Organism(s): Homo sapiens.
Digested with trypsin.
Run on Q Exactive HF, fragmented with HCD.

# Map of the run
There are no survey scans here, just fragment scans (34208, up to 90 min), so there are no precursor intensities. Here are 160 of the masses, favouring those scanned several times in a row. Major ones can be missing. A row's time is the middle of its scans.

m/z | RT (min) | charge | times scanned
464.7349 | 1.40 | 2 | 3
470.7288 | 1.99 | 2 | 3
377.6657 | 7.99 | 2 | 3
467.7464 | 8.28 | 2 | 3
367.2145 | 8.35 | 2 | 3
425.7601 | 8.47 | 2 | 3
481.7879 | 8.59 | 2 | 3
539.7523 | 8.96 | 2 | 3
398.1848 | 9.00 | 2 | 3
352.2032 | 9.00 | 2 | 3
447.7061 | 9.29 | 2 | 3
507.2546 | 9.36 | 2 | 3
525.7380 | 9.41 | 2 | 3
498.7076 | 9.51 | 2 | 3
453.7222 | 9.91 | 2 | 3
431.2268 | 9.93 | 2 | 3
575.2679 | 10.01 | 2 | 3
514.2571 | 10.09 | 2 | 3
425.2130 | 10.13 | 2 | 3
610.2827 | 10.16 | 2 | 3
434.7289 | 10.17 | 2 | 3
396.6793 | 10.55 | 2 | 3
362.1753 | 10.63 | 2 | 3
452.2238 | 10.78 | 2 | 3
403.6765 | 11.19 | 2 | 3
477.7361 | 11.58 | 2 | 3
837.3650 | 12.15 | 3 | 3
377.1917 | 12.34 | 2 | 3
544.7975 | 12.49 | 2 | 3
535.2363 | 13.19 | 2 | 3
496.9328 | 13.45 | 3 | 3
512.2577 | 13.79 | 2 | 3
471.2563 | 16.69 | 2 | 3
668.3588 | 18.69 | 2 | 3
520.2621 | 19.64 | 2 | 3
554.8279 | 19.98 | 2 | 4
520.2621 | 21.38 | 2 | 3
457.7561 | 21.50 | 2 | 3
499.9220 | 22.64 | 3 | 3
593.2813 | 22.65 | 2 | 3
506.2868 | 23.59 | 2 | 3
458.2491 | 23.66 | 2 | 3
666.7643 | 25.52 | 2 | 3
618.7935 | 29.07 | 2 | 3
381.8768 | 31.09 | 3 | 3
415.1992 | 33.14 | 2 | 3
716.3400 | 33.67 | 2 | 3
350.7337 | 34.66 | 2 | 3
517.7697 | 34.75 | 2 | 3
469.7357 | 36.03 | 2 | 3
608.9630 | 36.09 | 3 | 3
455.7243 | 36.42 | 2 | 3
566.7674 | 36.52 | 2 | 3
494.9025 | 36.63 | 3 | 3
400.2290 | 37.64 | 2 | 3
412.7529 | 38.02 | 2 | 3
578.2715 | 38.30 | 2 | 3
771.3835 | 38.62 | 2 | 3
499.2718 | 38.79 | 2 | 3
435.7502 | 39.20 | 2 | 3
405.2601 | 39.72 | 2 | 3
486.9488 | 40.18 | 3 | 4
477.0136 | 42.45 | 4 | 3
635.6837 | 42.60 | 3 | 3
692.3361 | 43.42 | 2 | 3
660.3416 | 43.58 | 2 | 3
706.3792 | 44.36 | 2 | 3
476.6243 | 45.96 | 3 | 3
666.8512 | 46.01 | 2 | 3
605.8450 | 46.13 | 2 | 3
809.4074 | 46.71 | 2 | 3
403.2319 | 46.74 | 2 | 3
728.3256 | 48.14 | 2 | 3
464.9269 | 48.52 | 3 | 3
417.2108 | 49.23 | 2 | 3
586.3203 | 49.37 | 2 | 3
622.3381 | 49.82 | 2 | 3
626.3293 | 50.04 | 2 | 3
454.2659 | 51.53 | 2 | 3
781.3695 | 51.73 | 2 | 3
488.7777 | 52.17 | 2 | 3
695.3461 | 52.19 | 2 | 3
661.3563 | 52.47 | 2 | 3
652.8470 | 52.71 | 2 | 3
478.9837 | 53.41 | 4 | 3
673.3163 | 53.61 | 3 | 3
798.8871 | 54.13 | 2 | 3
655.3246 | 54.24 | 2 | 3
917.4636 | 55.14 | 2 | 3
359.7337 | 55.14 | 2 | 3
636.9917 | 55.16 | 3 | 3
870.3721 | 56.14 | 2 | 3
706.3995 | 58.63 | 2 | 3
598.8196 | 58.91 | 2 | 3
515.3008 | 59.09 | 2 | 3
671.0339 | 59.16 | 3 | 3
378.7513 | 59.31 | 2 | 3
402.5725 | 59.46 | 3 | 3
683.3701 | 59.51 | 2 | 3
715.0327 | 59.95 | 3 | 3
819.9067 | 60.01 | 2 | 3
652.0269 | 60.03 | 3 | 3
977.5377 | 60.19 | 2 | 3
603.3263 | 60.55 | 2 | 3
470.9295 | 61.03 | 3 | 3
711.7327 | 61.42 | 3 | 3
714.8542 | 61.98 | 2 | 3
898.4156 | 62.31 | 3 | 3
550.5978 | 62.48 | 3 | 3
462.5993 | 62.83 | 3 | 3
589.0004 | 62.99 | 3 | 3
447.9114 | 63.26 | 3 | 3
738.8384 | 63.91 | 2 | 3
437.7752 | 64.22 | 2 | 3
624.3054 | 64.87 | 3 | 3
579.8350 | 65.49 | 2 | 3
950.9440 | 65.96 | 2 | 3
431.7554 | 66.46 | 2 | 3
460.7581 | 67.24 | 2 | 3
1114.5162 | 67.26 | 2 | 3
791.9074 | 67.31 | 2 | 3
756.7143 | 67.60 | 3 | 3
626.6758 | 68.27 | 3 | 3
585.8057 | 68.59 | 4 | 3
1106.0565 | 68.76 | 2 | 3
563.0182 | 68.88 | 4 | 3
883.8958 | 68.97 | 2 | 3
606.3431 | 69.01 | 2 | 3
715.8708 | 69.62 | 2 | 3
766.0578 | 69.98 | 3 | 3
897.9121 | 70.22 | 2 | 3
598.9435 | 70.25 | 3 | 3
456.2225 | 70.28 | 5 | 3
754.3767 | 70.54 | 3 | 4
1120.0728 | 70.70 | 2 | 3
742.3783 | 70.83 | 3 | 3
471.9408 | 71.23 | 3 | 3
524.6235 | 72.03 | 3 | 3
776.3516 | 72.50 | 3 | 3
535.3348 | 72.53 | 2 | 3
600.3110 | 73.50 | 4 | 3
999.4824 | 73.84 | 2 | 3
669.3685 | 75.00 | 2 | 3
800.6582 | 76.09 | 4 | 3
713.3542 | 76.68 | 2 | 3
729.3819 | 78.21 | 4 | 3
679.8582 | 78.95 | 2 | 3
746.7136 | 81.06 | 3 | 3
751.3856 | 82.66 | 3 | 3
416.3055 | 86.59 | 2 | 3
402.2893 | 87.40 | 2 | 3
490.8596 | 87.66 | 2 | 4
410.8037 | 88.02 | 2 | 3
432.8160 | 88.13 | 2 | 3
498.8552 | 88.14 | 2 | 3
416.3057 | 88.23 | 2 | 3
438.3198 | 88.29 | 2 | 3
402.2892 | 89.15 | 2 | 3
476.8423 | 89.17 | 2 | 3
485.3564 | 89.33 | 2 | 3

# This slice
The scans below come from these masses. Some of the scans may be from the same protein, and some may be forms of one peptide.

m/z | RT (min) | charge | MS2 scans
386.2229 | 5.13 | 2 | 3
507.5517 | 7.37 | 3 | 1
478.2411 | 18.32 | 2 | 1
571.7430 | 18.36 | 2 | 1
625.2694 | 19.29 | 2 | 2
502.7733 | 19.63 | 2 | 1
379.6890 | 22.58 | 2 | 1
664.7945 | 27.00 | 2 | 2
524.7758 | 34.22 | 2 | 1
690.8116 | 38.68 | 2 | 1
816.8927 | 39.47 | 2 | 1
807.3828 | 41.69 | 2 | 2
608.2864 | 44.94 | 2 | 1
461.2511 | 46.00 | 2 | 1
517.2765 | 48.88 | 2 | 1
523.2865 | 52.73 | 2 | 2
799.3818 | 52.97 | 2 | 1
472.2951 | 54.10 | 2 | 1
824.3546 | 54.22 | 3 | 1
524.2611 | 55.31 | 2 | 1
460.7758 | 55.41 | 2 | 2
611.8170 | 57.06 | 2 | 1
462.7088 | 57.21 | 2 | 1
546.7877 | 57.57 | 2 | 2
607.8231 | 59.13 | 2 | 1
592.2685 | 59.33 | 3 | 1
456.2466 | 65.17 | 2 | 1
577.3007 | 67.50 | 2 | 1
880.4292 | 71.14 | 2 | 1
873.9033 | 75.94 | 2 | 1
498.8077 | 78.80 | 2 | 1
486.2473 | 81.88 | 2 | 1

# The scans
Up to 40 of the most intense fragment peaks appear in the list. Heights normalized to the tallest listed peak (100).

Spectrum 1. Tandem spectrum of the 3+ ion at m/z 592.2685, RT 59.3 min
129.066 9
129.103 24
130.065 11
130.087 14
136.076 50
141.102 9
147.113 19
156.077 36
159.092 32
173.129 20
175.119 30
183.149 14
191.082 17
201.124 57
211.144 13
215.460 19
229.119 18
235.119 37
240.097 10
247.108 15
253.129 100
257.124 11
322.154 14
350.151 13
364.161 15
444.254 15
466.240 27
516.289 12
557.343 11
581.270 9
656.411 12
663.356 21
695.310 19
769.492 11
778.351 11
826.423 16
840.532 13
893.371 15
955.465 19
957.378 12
Fragment matches: 136.076 -> immonium Y, 159.092 -> immonium W, 175.119 -> y1, 466.240 -> y3, 695.310 -> y5, 893.371 -> y7-CH4SO, 322.154 -> a2, 350.151 -> b2, 957.378 -> y7, 778.351 -> y6-CH4SO, 581.270 -> y4
ID: YWQQVIDM(+15.99)NDYQR [0.99]

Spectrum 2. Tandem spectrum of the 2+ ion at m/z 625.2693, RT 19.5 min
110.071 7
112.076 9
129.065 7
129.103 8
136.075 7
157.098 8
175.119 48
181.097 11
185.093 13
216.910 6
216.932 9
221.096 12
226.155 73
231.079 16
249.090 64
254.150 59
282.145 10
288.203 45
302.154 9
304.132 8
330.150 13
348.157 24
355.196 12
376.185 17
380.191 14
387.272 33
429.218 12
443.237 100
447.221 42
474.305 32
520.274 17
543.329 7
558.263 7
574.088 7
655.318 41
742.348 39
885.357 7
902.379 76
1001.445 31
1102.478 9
Fragment matches: 443.237 -> y5, 902.379 -> y9, 249.090 -> b2, 175.119 -> y1, 655.318 -> y7, 742.348 -> y8, 1001.445 -> y10, 348.157 -> b3, 231.079 -> b2-H2O, 185.093 -> b2-CH4SO, 330.150 -> b3-H2O, 221.096 -> a2, 558.263 -> y6, 885.357 -> y9-NH3
ID: M(+15.99)TVC(+57.02)SPDGPGGR [0.99]

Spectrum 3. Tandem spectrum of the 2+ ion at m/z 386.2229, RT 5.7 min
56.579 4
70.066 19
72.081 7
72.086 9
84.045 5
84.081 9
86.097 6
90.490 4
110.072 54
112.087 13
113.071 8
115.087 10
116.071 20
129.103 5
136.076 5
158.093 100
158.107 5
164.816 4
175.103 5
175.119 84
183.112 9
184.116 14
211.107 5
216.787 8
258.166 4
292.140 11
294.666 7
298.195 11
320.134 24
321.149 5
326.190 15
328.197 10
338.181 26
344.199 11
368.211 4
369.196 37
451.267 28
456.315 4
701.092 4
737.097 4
Fragment matches: -
ID: no confident match

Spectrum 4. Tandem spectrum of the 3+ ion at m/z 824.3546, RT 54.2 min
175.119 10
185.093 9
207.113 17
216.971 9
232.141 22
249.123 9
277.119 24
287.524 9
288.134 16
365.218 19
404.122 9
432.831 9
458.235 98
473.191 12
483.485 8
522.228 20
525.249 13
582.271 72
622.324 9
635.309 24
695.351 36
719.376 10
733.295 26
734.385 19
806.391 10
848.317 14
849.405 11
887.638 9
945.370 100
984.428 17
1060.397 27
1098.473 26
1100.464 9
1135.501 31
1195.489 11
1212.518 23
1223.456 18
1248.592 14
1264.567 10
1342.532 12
Fragment matches: 945.370 -> y8, 458.235 -> y4, 1135.501 -> b11, 1060.397 -> y9, 733.295 -> y6, 635.309 -> b6, 232.141 -> y2, 522.228 -> b5, 734.385 -> b7, 1223.456 -> y10, 1248.592 -> b12, 848.317 -> y7, 473.191 -> y8^2, 849.405 -> b8, 175.119 -> y1, 185.093 -> b2
ID: PSEHALVDNDGLYDPDC(+57.02)DPEGR [0.99]

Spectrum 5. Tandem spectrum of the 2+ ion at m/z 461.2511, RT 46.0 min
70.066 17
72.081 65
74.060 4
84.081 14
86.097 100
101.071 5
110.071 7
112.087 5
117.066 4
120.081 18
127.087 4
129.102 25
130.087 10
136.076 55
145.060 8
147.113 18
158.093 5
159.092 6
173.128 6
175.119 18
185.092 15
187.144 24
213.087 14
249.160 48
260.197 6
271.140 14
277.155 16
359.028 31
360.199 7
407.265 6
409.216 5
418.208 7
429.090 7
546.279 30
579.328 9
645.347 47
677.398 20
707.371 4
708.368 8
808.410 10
Fragment matches: 86.097 -> immonium L/I, 72.081 -> immonium V, 136.076 -> immonium Y, 249.160 -> a2, 645.347 -> y5, 546.279 -> y4, 175.119 -> y1, 277.155 -> b2, 808.410 -> y6, 360.199 -> y3, 159.092 -> immonium W, 101.071 -> immonium Q, 158.093 -> y1-NH3, 112.087 -> immonium R-NH3
ID: IYVWQGR [0.99]

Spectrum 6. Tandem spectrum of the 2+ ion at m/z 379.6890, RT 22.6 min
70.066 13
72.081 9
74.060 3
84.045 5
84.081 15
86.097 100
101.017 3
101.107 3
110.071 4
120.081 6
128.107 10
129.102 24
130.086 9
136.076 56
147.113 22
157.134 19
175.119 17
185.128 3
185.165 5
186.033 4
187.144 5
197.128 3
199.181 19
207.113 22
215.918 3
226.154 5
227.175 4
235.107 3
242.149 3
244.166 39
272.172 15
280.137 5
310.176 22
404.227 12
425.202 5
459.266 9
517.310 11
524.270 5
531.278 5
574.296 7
Fragment matches: -
ID: not identified

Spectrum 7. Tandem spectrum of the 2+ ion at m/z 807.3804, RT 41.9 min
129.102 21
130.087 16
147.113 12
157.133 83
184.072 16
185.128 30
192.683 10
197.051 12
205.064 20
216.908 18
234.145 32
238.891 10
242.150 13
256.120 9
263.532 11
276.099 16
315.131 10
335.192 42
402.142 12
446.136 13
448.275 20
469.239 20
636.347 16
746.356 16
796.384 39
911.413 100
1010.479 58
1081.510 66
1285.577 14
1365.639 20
Fragment matches: 911.413 -> y8, 157.133 -> a2, 1081.510 -> y10, 1010.479 -> y9, 335.192 -> y3, 796.384 -> y7, 234.145 -> y2, 185.128 -> b2, 129.102 -> y1-H2O, 1365.639 -> y14-CH4SO, 469.239 -> b6-CH4SO, 448.275 -> y4, 205.064 -> internal GM(+15.99), 130.087 -> y1-NH3, 276.099 -> internal GM(+15.99)A, 1285.577 -> y12, 242.150 -> b3, 147.113 -> y1
ID: ALGSGM(+15.99)AVDC(+57.02)STLTSK [0.99]

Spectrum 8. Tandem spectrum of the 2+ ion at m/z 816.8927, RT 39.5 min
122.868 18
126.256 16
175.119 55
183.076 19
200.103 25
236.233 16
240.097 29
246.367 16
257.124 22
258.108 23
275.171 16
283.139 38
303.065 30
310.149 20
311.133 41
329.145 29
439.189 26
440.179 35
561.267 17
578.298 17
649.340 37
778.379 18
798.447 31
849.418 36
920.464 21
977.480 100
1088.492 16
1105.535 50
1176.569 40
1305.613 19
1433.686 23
Fragment matches: 977.480 -> y9, 175.119 -> y1, 1105.535 -> y10, 311.133 -> b4-NH3, 1176.569 -> y11, 649.340 -> y5, 849.418 -> y7, 440.179 -> b5-NH3, 240.097 -> b3-NH3, 329.145 -> internal EAQ, 439.189 -> b5-H2O, 200.103 -> b2, 1433.686 -> y14, 258.108 -> internal GAE, 257.124 -> b3, 920.464 -> y8, 310.149 -> b4-H2O, 1305.613 -> y12, 183.076 -> b2-NH3, 778.379 -> y6, 561.267 -> y4-NH3, 578.298 -> y4, 1088.492 -> y10-NH3
ID: QAGAEAQGAAEAFQQR [0.99]

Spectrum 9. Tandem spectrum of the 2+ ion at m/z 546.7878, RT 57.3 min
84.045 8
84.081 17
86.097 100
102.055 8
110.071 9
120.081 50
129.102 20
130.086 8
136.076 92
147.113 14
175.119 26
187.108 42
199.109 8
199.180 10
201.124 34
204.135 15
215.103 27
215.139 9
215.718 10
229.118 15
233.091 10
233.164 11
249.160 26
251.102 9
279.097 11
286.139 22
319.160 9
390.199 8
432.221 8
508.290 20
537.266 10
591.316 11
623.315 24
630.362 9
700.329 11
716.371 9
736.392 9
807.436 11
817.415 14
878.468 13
Fragment matches: -
ID: unknown

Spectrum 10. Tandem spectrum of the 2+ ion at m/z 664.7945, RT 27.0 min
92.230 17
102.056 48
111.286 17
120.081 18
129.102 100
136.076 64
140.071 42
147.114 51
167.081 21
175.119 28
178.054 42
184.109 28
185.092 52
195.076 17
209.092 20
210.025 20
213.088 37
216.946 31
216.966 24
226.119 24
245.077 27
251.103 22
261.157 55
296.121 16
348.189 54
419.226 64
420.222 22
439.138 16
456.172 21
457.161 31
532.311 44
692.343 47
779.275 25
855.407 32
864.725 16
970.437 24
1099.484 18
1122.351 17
Fragment matches: 129.102 -> y1-H2O, 136.076 -> immonium Y, 419.226 -> y4, 261.157 -> y2, 348.189 -> y3, 147.114 -> y1, 102.056 -> immonium E, 692.343 -> y6, 532.311 -> y5, 213.088 -> b2-NH3, 855.407 -> y7, 457.161 -> b4-NH3, 245.077 -> internal ED, 779.275 -> b6-H2O, 970.437 -> y8, 456.172 -> b4-H2O, 1099.484 -> y9
ID: QTEDYC(+57.02)LASNK [0.99]

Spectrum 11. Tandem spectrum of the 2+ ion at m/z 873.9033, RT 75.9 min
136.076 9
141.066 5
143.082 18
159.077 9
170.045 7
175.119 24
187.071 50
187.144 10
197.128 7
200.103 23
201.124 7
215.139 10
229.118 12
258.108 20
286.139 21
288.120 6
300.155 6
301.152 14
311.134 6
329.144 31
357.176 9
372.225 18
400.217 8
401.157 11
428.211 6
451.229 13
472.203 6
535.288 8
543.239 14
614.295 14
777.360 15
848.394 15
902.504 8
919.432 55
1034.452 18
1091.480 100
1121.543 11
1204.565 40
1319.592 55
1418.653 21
Fragment matches: -
ID: no peptide assigned

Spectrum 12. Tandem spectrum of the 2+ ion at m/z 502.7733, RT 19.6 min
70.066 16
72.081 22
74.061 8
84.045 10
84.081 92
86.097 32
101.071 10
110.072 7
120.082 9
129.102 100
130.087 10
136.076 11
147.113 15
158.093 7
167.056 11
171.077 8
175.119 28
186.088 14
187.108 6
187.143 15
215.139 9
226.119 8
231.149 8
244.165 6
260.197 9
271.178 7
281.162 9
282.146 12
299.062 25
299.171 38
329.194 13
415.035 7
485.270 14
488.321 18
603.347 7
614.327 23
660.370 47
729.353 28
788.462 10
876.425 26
Fragment matches: 84.081 -> immonium K-NH3, 660.370 -> y6, 86.097 -> immonium L/I, 175.119 -> y1, 488.321 -> y4, 788.462 -> y7, 74.061 -> a1, 271.178 -> y2-NH3, 603.347 -> y5, 158.093 -> y1-NH3
ID: TDKGDLSLR [0.99]

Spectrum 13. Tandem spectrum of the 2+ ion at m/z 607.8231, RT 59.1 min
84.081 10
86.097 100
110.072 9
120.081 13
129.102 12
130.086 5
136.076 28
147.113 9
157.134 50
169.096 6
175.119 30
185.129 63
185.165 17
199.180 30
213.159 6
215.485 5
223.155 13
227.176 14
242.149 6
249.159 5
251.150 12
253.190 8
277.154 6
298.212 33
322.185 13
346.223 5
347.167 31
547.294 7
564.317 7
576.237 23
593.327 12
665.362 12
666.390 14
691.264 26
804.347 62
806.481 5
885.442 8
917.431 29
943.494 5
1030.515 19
Fragment matches: 86.097 -> immonium L/I, 185.129 -> b2, 804.347 -> y7, 157.134 -> a2, 298.212 -> b3, 347.167 -> y3, 175.119 -> y1, 199.180 -> internal IL-CO, 917.431 -> y8, 691.264 -> y6, 576.237 -> y5, 1030.515 -> y9, 227.176 -> internal IL
ID: AILILDNDGDR [0.99]
Looks chimeric with: LVARPEPATGYTLEFR, 3+, precursor 607.33. Ions: 213.159 -> b2, 322.185 -> y2, 564.317 -> y4, 665.362 -> y5, 666.390 -> b6, 885.442 -> y7

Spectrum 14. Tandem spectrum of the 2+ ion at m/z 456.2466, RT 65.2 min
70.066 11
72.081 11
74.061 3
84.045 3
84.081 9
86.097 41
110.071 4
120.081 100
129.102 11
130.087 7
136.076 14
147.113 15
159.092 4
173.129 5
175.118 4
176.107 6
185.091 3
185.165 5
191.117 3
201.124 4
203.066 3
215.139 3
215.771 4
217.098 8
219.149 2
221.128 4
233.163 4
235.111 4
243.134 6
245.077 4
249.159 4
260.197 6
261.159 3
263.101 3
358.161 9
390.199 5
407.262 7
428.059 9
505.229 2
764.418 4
Fragment matches: 120.081 -> immonium F, 86.097 -> immonium L/I, 147.113 -> y1, 129.102 -> y1-H2O, 358.161 -> internal DEI, 84.081 -> immonium K-NH3, 130.087 -> y1-NH3, 407.262 -> y3, 243.134 -> internal EI, 260.197 -> y2, 390.199 -> internal EIF, 245.077 -> internal DE, 235.111 -> a2, 764.418 -> y6, 233.163 -> internal IF-CO, 261.159 -> internal IF, 84.045 -> immonium E-H2O, 263.101 -> b2, 215.139 -> internal EI-CO, 505.229 -> b4
ID: FDEIFLK [0.99]

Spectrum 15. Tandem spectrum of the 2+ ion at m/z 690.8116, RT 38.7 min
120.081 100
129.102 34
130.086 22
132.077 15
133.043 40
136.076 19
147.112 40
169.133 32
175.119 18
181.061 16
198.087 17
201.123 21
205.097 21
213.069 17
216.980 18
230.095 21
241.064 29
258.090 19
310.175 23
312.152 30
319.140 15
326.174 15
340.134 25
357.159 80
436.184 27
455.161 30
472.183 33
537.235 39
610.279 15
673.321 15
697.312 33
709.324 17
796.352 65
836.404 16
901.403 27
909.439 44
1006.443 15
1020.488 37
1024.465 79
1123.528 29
Fragment matches: 357.159 -> b3, 1024.465 -> y9, 796.352 -> y7, 909.439 -> y8, 133.043 -> a1, 147.112 -> y1, 537.235 -> y4, 129.102 -> y1-H2O, 472.183 -> b4, 1123.528 -> y10, 436.184 -> y3, 130.086 -> y1-NH3, 201.123 -> internal LS, 230.095 -> a2, 258.090 -> b2, 709.324 -> y6, 1006.443 -> y9-H2O
ID: C(+57.02)PVDLSTATC(+57.02)EK [0.99]

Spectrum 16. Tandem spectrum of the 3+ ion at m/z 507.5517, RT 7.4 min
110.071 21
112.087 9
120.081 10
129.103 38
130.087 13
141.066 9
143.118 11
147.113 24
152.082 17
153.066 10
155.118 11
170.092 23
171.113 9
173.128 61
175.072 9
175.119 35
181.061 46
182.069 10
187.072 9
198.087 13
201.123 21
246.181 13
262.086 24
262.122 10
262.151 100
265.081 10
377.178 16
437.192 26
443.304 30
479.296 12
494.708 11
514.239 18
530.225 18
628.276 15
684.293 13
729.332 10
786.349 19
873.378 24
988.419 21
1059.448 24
Fragment matches: 262.151 -> y2, 173.128 -> internal TV-CO, 175.119 -> y1, 437.192 -> y8^2, 1059.448 -> y10, 873.378 -> y8, 262.086 -> b2, 110.071 -> immonium H, 988.419 -> y9, 201.123 -> internal TV, 786.349 -> y7, 514.239 -> y4, 530.225 -> y10^2, 377.178 -> y3, 628.276 -> y5, 198.087 -> b2-CH4SO, 143.118 -> internal VA-CO, 494.708 -> y9^2, 729.332 -> y6, 171.113 -> internal VA, 187.072 -> internal AD, 112.087 -> immonium R-NH3
ID: NM(+15.99)TVADSGTNHDSR [0.99]

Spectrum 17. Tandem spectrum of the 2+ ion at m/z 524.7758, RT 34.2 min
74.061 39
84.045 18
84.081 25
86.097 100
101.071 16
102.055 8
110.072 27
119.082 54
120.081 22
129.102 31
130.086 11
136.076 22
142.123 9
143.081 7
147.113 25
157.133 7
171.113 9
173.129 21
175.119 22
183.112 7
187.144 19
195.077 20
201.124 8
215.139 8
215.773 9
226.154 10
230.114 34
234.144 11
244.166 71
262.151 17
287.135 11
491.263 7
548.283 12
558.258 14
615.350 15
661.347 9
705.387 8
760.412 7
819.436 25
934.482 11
Fragment matches: 86.097 -> immonium L/I, 244.166 -> y2, 74.061 -> a1, 230.114 -> b2, 129.102 -> y1-H2O, 147.113 -> y1, 819.436 -> y9, 84.081 -> immonium K-NH3, 120.081 -> immonium F, 84.045 -> immonium Q-NH3, 101.071 -> immonium Q, 615.350 -> y7, 287.135 -> b3, 130.086 -> y1-NH3, 226.154 -> y2-H2O, 171.113 -> internal GI
ID: TQGFGGSGIPK [0.99]

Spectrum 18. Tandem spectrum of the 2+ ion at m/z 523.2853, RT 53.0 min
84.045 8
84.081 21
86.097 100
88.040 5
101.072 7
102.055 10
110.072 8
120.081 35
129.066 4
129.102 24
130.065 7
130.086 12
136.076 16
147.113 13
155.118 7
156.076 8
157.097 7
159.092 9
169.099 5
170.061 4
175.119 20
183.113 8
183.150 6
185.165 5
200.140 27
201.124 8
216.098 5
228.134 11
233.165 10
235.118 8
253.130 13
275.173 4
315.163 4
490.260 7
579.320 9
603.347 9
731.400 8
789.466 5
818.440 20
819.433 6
Fragment matches: 86.097 -> immonium L/I, 200.140 -> a2, 818.440 -> y7, 175.119 -> y1, 228.134 -> b2, 603.347 -> y5, 183.113 -> internal LS-H2O, 731.400 -> y6, 201.124 -> internal LS, 84.045 -> immonium Q-NH3, 490.260 -> y4, 101.072 -> immonium Q, 88.040 -> immonium D, 216.098 -> internal SQ, 315.163 -> b3
ID: NLSQILSDR [0.99]

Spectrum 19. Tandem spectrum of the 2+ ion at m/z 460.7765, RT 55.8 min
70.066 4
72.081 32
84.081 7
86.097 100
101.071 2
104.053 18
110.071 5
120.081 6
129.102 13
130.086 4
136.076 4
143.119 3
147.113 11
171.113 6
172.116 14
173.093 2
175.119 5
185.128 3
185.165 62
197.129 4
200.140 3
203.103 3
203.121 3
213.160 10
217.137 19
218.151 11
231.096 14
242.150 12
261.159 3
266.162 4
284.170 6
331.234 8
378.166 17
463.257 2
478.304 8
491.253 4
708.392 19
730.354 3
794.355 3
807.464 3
Fragment matches: 86.097 -> immonium L/I, 185.165 -> a2, 72.081 -> immonium V, 708.392 -> y6, 378.166 -> internal TEF, 231.096 -> internal TE, 129.102 -> y1-H2O, 218.151 -> y2, 147.113 -> y1, 213.160 -> b2, 478.304 -> y4, 331.234 -> y3, 84.081 -> immonium K-NH3, 120.081 -> immonium F, 491.253 -> internal TEFL, 130.086 -> y1-NH3, 185.128 -> internal LA, 200.140 -> y2-H2O, 203.103 -> internal TE-CO, 807.464 -> y7, 261.159 -> internal FL
ID: LVTEFLAK [0.95]

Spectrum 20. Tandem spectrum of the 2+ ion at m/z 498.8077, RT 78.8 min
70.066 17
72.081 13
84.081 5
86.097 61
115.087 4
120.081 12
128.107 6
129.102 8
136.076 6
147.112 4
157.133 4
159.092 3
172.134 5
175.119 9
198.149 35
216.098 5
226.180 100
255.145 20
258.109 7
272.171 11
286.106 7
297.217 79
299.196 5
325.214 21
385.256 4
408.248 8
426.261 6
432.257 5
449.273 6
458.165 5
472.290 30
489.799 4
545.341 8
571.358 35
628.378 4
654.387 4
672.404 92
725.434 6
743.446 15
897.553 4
Fragment matches: 472.290 -> b4, 255.145 -> y2-NH3, 70.066 -> immonium P, 272.171 -> y2, 175.119 -> y1, 725.434 -> b6, 84.081 -> immonium K-NH3, 489.799 -> precursor-H2O^2, 628.378 -> b5
ID: KTKNRPPR [0.90]

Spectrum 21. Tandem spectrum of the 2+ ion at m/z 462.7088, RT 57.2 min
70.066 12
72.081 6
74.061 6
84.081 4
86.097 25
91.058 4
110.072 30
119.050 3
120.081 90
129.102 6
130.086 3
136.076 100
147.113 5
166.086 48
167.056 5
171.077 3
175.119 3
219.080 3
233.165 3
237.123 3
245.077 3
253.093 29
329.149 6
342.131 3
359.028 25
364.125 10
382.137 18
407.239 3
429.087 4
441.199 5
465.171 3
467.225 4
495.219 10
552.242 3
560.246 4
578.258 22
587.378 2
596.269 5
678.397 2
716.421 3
Fragment matches: 136.076 -> immonium Y, 120.081 -> immonium F, 166.086 -> y1, 110.072 -> immonium H, 253.093 -> b2, 86.097 -> immonium L/I, 578.258 -> b5-H2O, 382.137 -> b3, 364.125 -> b3-H2O, 495.219 -> b4, 74.061 -> immonium T, 329.149 -> y2, 596.269 -> b5, 467.225 -> a4, 245.077 -> internal DE
ID: HDELTYF [0.99]

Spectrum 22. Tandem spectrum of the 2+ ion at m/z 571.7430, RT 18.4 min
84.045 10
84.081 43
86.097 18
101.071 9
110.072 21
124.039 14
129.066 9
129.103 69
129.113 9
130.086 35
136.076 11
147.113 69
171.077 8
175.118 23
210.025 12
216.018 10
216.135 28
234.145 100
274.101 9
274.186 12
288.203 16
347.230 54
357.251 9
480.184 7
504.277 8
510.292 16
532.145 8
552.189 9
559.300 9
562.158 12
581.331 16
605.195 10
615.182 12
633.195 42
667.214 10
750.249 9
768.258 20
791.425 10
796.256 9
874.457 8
Fragment matches: 234.145 -> y2, 147.113 -> y1, 129.103 -> y1-H2O, 347.230 -> y3, 84.081 -> immonium K-NH3, 633.195 -> b6, 130.086 -> y1-NH3, 216.135 -> y2-H2O, 110.072 -> immonium H, 768.258 -> a7, 86.097 -> immonium L/I, 510.292 -> y4, 581.331 -> y5, 562.158 -> b5, 615.182 -> b6-H2O, 136.076 -> immonium Y, 796.256 -> b7, 274.101 -> b3
ID: TDGC(+47.98)HAYLSK [0.85]; else something else [0.15]

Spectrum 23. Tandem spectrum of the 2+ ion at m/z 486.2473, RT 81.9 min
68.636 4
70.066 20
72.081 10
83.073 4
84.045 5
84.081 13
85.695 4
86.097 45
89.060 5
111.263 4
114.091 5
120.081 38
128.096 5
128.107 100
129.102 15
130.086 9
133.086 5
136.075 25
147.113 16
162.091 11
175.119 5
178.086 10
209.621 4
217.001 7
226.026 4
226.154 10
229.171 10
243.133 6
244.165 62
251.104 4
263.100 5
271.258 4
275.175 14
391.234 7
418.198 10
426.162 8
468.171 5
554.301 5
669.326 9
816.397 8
Fragment matches: -
ID: none found

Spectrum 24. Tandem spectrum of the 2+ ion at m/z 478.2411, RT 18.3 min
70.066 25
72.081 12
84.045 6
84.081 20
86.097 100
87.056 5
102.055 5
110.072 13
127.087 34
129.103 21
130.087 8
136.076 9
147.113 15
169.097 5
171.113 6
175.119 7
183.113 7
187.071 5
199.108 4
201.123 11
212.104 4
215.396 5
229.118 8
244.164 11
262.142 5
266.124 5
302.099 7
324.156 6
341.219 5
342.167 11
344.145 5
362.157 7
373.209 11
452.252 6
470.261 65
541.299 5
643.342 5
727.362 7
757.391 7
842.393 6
Fragment matches: 86.097 -> immonium L/I, 470.261 -> y4, 70.066 -> immonium P, 129.103 -> y1-H2O, 84.081 -> immonium K-NH3, 147.113 -> y1, 201.123 -> a2, 373.209 -> y3, 229.118 -> b2, 130.087 -> y1-NH3, 727.362 -> y7, 302.099 -> internal DDA, 842.393 -> y8, 84.045 -> immonium E-H2O, 324.156 -> internal PPE, 452.252 -> y4-H2O, 344.145 -> b3, 102.055 -> immonium E, 169.097 -> internal AP, 541.299 -> y5, 187.071 -> internal DA
ID: IDDAAPPEK [0.99]

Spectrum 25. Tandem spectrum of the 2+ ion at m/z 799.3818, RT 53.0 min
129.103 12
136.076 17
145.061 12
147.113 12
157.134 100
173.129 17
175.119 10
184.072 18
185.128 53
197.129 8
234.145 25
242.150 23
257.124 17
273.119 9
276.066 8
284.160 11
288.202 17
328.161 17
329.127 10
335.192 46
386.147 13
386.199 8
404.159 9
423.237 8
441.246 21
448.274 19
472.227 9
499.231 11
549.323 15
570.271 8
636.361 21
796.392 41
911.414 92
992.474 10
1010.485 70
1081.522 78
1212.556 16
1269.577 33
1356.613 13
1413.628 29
Compared with scan 7, the neutral mass is about 16.00 Da lighter. The peaks in common include that scan's y1, y2, y3, y4, y7, y8, y9 and y10. Shifted by that mass: that scan's y12 to 1269.577.
Fragment matches: 157.134 -> a2, 911.414 -> y8, 1081.522 -> y10, 1010.485 -> y9, 185.128 -> b2, 335.192 -> y3, 796.392 -> y7, 1269.577 -> y12, 1413.628 -> y14, 234.145 -> y2, 242.150 -> b3, 636.361 -> y6, 448.274 -> y4, 1212.556 -> y11, 549.323 -> y5, 1356.613 -> y13, 145.061 -> internal GS, 147.113 -> y1, 129.103 -> y1-H2O, 499.231 -> b6-H2O, 992.474 -> y9-H2O, 386.199 -> b5, 276.066 -> internal DC(+57.02), 570.271 -> b7-H2O
ID: ALGSGMAVDC(+57.02)STLTSK [0.99]

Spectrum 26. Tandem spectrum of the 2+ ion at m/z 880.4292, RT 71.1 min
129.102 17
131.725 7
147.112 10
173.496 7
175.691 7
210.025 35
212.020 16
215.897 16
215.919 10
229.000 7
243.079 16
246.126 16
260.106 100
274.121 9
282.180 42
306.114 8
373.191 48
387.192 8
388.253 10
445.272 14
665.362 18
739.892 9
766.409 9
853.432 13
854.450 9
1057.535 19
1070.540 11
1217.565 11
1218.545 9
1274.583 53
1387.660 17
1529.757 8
Fragment matches: 260.106 -> b2, 1274.583 -> y13, 373.191 -> b3, 1057.535 -> y11, 665.362 -> y7, 129.102 -> y1-H2O, 1387.660 -> y14, 246.126 -> internal C(+57.02)L-CO, 445.272 -> y5, 853.432 -> y9, 1217.565 -> y12, 147.112 -> y1, 388.253 -> y4, 766.409 -> y8, 274.121 -> internal C(+57.02)L
ID: VC(+57.02)LIGC(+57.02)GFSTGYGAAVK [0.99]

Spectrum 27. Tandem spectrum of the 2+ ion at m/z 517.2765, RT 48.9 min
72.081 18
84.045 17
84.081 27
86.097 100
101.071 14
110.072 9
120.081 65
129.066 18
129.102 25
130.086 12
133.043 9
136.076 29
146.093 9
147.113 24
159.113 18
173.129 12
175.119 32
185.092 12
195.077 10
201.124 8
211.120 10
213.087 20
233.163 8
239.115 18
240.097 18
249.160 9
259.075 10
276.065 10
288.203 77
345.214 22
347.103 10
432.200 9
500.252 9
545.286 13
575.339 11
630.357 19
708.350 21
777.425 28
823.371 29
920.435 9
Fragment matches: 86.097 -> immonium L/I, 288.203 -> y2, 120.081 -> immonium F, 175.119 -> y1, 777.425 -> y6, 630.357 -> y5, 240.097 -> b2-NH3, 239.115 -> b2-H2O, 84.045 -> immonium Q-NH3, 101.071 -> a1, 500.252 -> b4-NH3
ID: QQFLNDLR [0.99]

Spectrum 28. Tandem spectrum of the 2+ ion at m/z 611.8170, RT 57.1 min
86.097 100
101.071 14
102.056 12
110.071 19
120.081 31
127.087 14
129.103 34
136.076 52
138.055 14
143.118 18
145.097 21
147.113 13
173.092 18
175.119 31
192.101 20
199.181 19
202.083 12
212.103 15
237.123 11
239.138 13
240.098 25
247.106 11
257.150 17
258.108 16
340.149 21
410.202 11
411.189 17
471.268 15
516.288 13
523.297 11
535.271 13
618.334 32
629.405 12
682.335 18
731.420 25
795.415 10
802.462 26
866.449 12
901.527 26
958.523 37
Fragment matches: 86.097 -> immonium L/I, 618.334 -> y6-CH4SO, 175.119 -> y1, 120.081 -> immonium F, 802.462 -> y8-CH4SO, 901.527 -> y9-CH4SO, 240.098 -> b2-H2O, 731.420 -> y7-CH4SO, 340.149 -> b3-NH3, 682.335 -> y6, 411.189 -> b4-NH3, 258.108 -> b2, 471.268 -> y5-CH4SO, 101.071 -> a1, 535.271 -> y5, 102.056 -> immonium E, 866.449 -> y8, 410.202 -> b4-H2O, 795.415 -> y7
ID: QEVALFAAAM(+15.99)R [0.99]

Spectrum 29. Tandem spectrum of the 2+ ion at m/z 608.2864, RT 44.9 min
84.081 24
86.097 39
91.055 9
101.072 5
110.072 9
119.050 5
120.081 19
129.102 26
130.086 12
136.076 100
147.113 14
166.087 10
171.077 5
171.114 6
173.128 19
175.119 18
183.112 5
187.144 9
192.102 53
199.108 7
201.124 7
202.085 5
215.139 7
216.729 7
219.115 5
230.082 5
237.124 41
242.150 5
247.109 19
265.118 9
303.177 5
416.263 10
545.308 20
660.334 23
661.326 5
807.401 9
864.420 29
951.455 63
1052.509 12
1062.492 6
Fragment matches: 136.076 -> immonium Y, 951.455 -> y8, 237.124 -> a2, 86.097 -> immonium L/I, 864.420 -> y7, 660.334 -> y5, 545.308 -> y4, 247.109 -> b2-H2O, 120.081 -> immonium F, 175.119 -> y1, 1052.509 -> y9, 416.263 -> y3, 265.118 -> b2, 807.401 -> y6, 101.072 -> immonium Q, 242.150 -> internal LQ, 303.177 -> y2
ID: YTSGFDELQR [0.99]

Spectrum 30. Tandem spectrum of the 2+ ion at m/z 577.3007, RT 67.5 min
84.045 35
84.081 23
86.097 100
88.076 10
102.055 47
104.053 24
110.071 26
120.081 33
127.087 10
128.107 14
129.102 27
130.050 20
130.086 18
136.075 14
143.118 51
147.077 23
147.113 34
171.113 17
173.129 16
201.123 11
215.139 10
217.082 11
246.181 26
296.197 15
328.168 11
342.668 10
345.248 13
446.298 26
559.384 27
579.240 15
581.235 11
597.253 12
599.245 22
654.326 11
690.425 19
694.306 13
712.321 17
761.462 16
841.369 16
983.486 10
Fragment matches: 86.097 -> immonium L/I, 143.118 -> a2, 147.113 -> y1, 120.081 -> immonium F, 129.102 -> y1-H2O, 84.081 -> immonium K-NH3, 130.086 -> y1-NH3, 171.113 -> b2, 654.326 -> y5, 983.486 -> y8
ID: AVDTIC(+57.02)SFLK [0.90]
Looks chimeric with: SETHGSLEEAMLTVVK, 3+, precursor 577.63. Ions: 217.082 -> b2, 246.181 -> y2, 345.248 -> y3, 446.298 -> y4, 559.384 -> y5, 599.245 -> b6, 690.425 -> y6, 712.321 -> b7, 761.462 -> y7, 841.369 -> b8

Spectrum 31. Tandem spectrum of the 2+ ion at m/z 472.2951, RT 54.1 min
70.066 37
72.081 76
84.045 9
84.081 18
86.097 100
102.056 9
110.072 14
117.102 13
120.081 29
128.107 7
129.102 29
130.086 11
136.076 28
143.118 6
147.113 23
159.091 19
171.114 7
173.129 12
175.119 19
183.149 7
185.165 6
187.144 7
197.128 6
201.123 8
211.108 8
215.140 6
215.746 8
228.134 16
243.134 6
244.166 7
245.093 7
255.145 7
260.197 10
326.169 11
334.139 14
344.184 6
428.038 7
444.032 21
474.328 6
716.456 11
Fragment matches: 86.097 -> immonium L/I, 72.081 -> immonium V, 129.102 -> y1-H2O, 147.113 -> y1, 84.081 -> immonium K-NH3, 228.134 -> b2, 326.169 -> internal LET-H2O, 130.086 -> y1-NH3, 716.456 -> y6, 260.197 -> y2, 102.056 -> immonium E, 84.045 -> immonium E-H2O, 211.108 -> b2-NH3, 344.184 -> internal LET, 474.328 -> y4
ID: VQLETIIK [0.65]; else something else [0.35]

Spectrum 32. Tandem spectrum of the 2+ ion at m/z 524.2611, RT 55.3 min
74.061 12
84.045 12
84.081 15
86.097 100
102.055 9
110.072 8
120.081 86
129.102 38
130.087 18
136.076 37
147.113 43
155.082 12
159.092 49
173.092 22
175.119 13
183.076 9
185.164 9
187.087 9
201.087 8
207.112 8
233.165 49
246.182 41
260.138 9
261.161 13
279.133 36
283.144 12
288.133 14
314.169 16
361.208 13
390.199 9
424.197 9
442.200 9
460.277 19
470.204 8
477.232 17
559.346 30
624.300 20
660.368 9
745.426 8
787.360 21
Fragment matches: 86.097 -> immonium L/I, 120.081 -> immonium F, 233.165 -> a2, 147.113 -> y1, 129.102 -> y1-H2O, 136.076 -> immonium Y, 787.360 -> y6, 624.300 -> y5, 130.087 -> y1-NH3, 477.232 -> y4, 84.081 -> immonium K-NH3, 261.161 -> b2, 84.045 -> immonium E-H2O, 390.199 -> y3, 102.055 -> immonium E
ID: LFYFSNEK [0.99]
Looks chimeric with: EATWVVDVK, 2+, precursor 523.78. Ions: 201.087 -> b2, 246.182 -> y2, 361.208 -> y3, 460.277 -> y4, 559.346 -> y5, 745.426 -> y6

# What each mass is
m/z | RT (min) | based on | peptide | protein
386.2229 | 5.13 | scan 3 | unassigned | -
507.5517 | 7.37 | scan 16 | NM(+15.99)TVADSGTNHDSR | PPL
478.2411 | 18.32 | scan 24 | IDDAAPPEK | ADH7
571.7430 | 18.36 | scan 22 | TDGC(+47.98)HAYLSK | CAP1
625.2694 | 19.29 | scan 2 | M(+15.99)TVC(+57.02)SPDGPGGR | TACSTD2
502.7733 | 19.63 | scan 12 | TDKGDLSLR | TACSTD2
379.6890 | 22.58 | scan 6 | unassigned | -
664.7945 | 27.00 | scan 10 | QTEDYC(+57.02)LASNK | SPINT1
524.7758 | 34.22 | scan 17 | TQGFGGSGIPK | SPINT1
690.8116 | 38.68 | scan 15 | C(+57.02)PVDLSTATC(+57.02)EK | ITGA2
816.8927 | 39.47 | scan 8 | QAGAEAQGAAEAFQQR | VILL
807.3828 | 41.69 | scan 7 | ALGSGM(+15.99)AVDC(+57.02)STLTSK | TACSTD2
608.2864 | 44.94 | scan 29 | YTSGFDELQR | SPINT1
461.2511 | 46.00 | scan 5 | IYVWQGR | VILL
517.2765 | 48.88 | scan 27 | QQFLNDLR | SEC24D
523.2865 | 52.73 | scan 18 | NLSQILSDR | STOM
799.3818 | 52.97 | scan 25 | ALGSGMAVDC(+57.02)STLTSK | TACSTD2
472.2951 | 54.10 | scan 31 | VQLETIIK (uncertain) | EPS15L1, if the peptide is right
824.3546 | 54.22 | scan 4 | PSEHALVDNDGLYDPDC(+57.02)DPEGR | TACSTD2
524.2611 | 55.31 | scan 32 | LFYFSNEK | TRAM1
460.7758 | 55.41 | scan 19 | LVTEFLAK | ADH7
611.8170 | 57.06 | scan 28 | QEVALFAAAM(+15.99)R | AACS
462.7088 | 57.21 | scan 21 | HDELTYF | CSTB
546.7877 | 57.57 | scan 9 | unassigned | -
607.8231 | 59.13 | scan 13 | AILILDNDGDR | COPZ1
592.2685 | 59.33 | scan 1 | YWQQVIDM(+15.99)NDYQR | UGDH
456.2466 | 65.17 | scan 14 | FDEIFLK | EPS15L1
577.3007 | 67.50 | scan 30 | AVDTIC(+57.02)SFLK | OAS3
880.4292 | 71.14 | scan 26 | VC(+57.02)LIGC(+57.02)GFSTGYGAAVK | ADH7
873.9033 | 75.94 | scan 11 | unassigned | -
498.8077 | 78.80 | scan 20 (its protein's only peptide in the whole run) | KTKNRPPR | BHLHA15 (rests on one peptide)
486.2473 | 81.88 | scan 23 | unassigned | -

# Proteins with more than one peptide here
- Scans 2, 4, 7, 12 and 25: 4 peptides of Tumor-associated calcium signal transducer 2 (TACSTD2, P09758). These scans cover residues 41-52, 57-72, 92-113 and 136-144 of its 323 residues.
- Scans 5 and 8: 2 peptides of Villin-like protein (VILL, O15195). These scans cover residues 67-82 and 293-299 of its 856 residues.
- Scans 10, 17 and 29: 3 peptides of Kunitz-type protease inhibitor 1 (SPINT1, O43278). These scans cover residues 154-164, 245-255 and 372-381 of its 529 residues.
- Scans 19, 24 and 26: 3 peptides of All-trans-retinol dehydrogenase [NAD(+)] ADH7 (ADH7, P40394). These scans cover residues 172-197 and 343-350 of its 386 residues.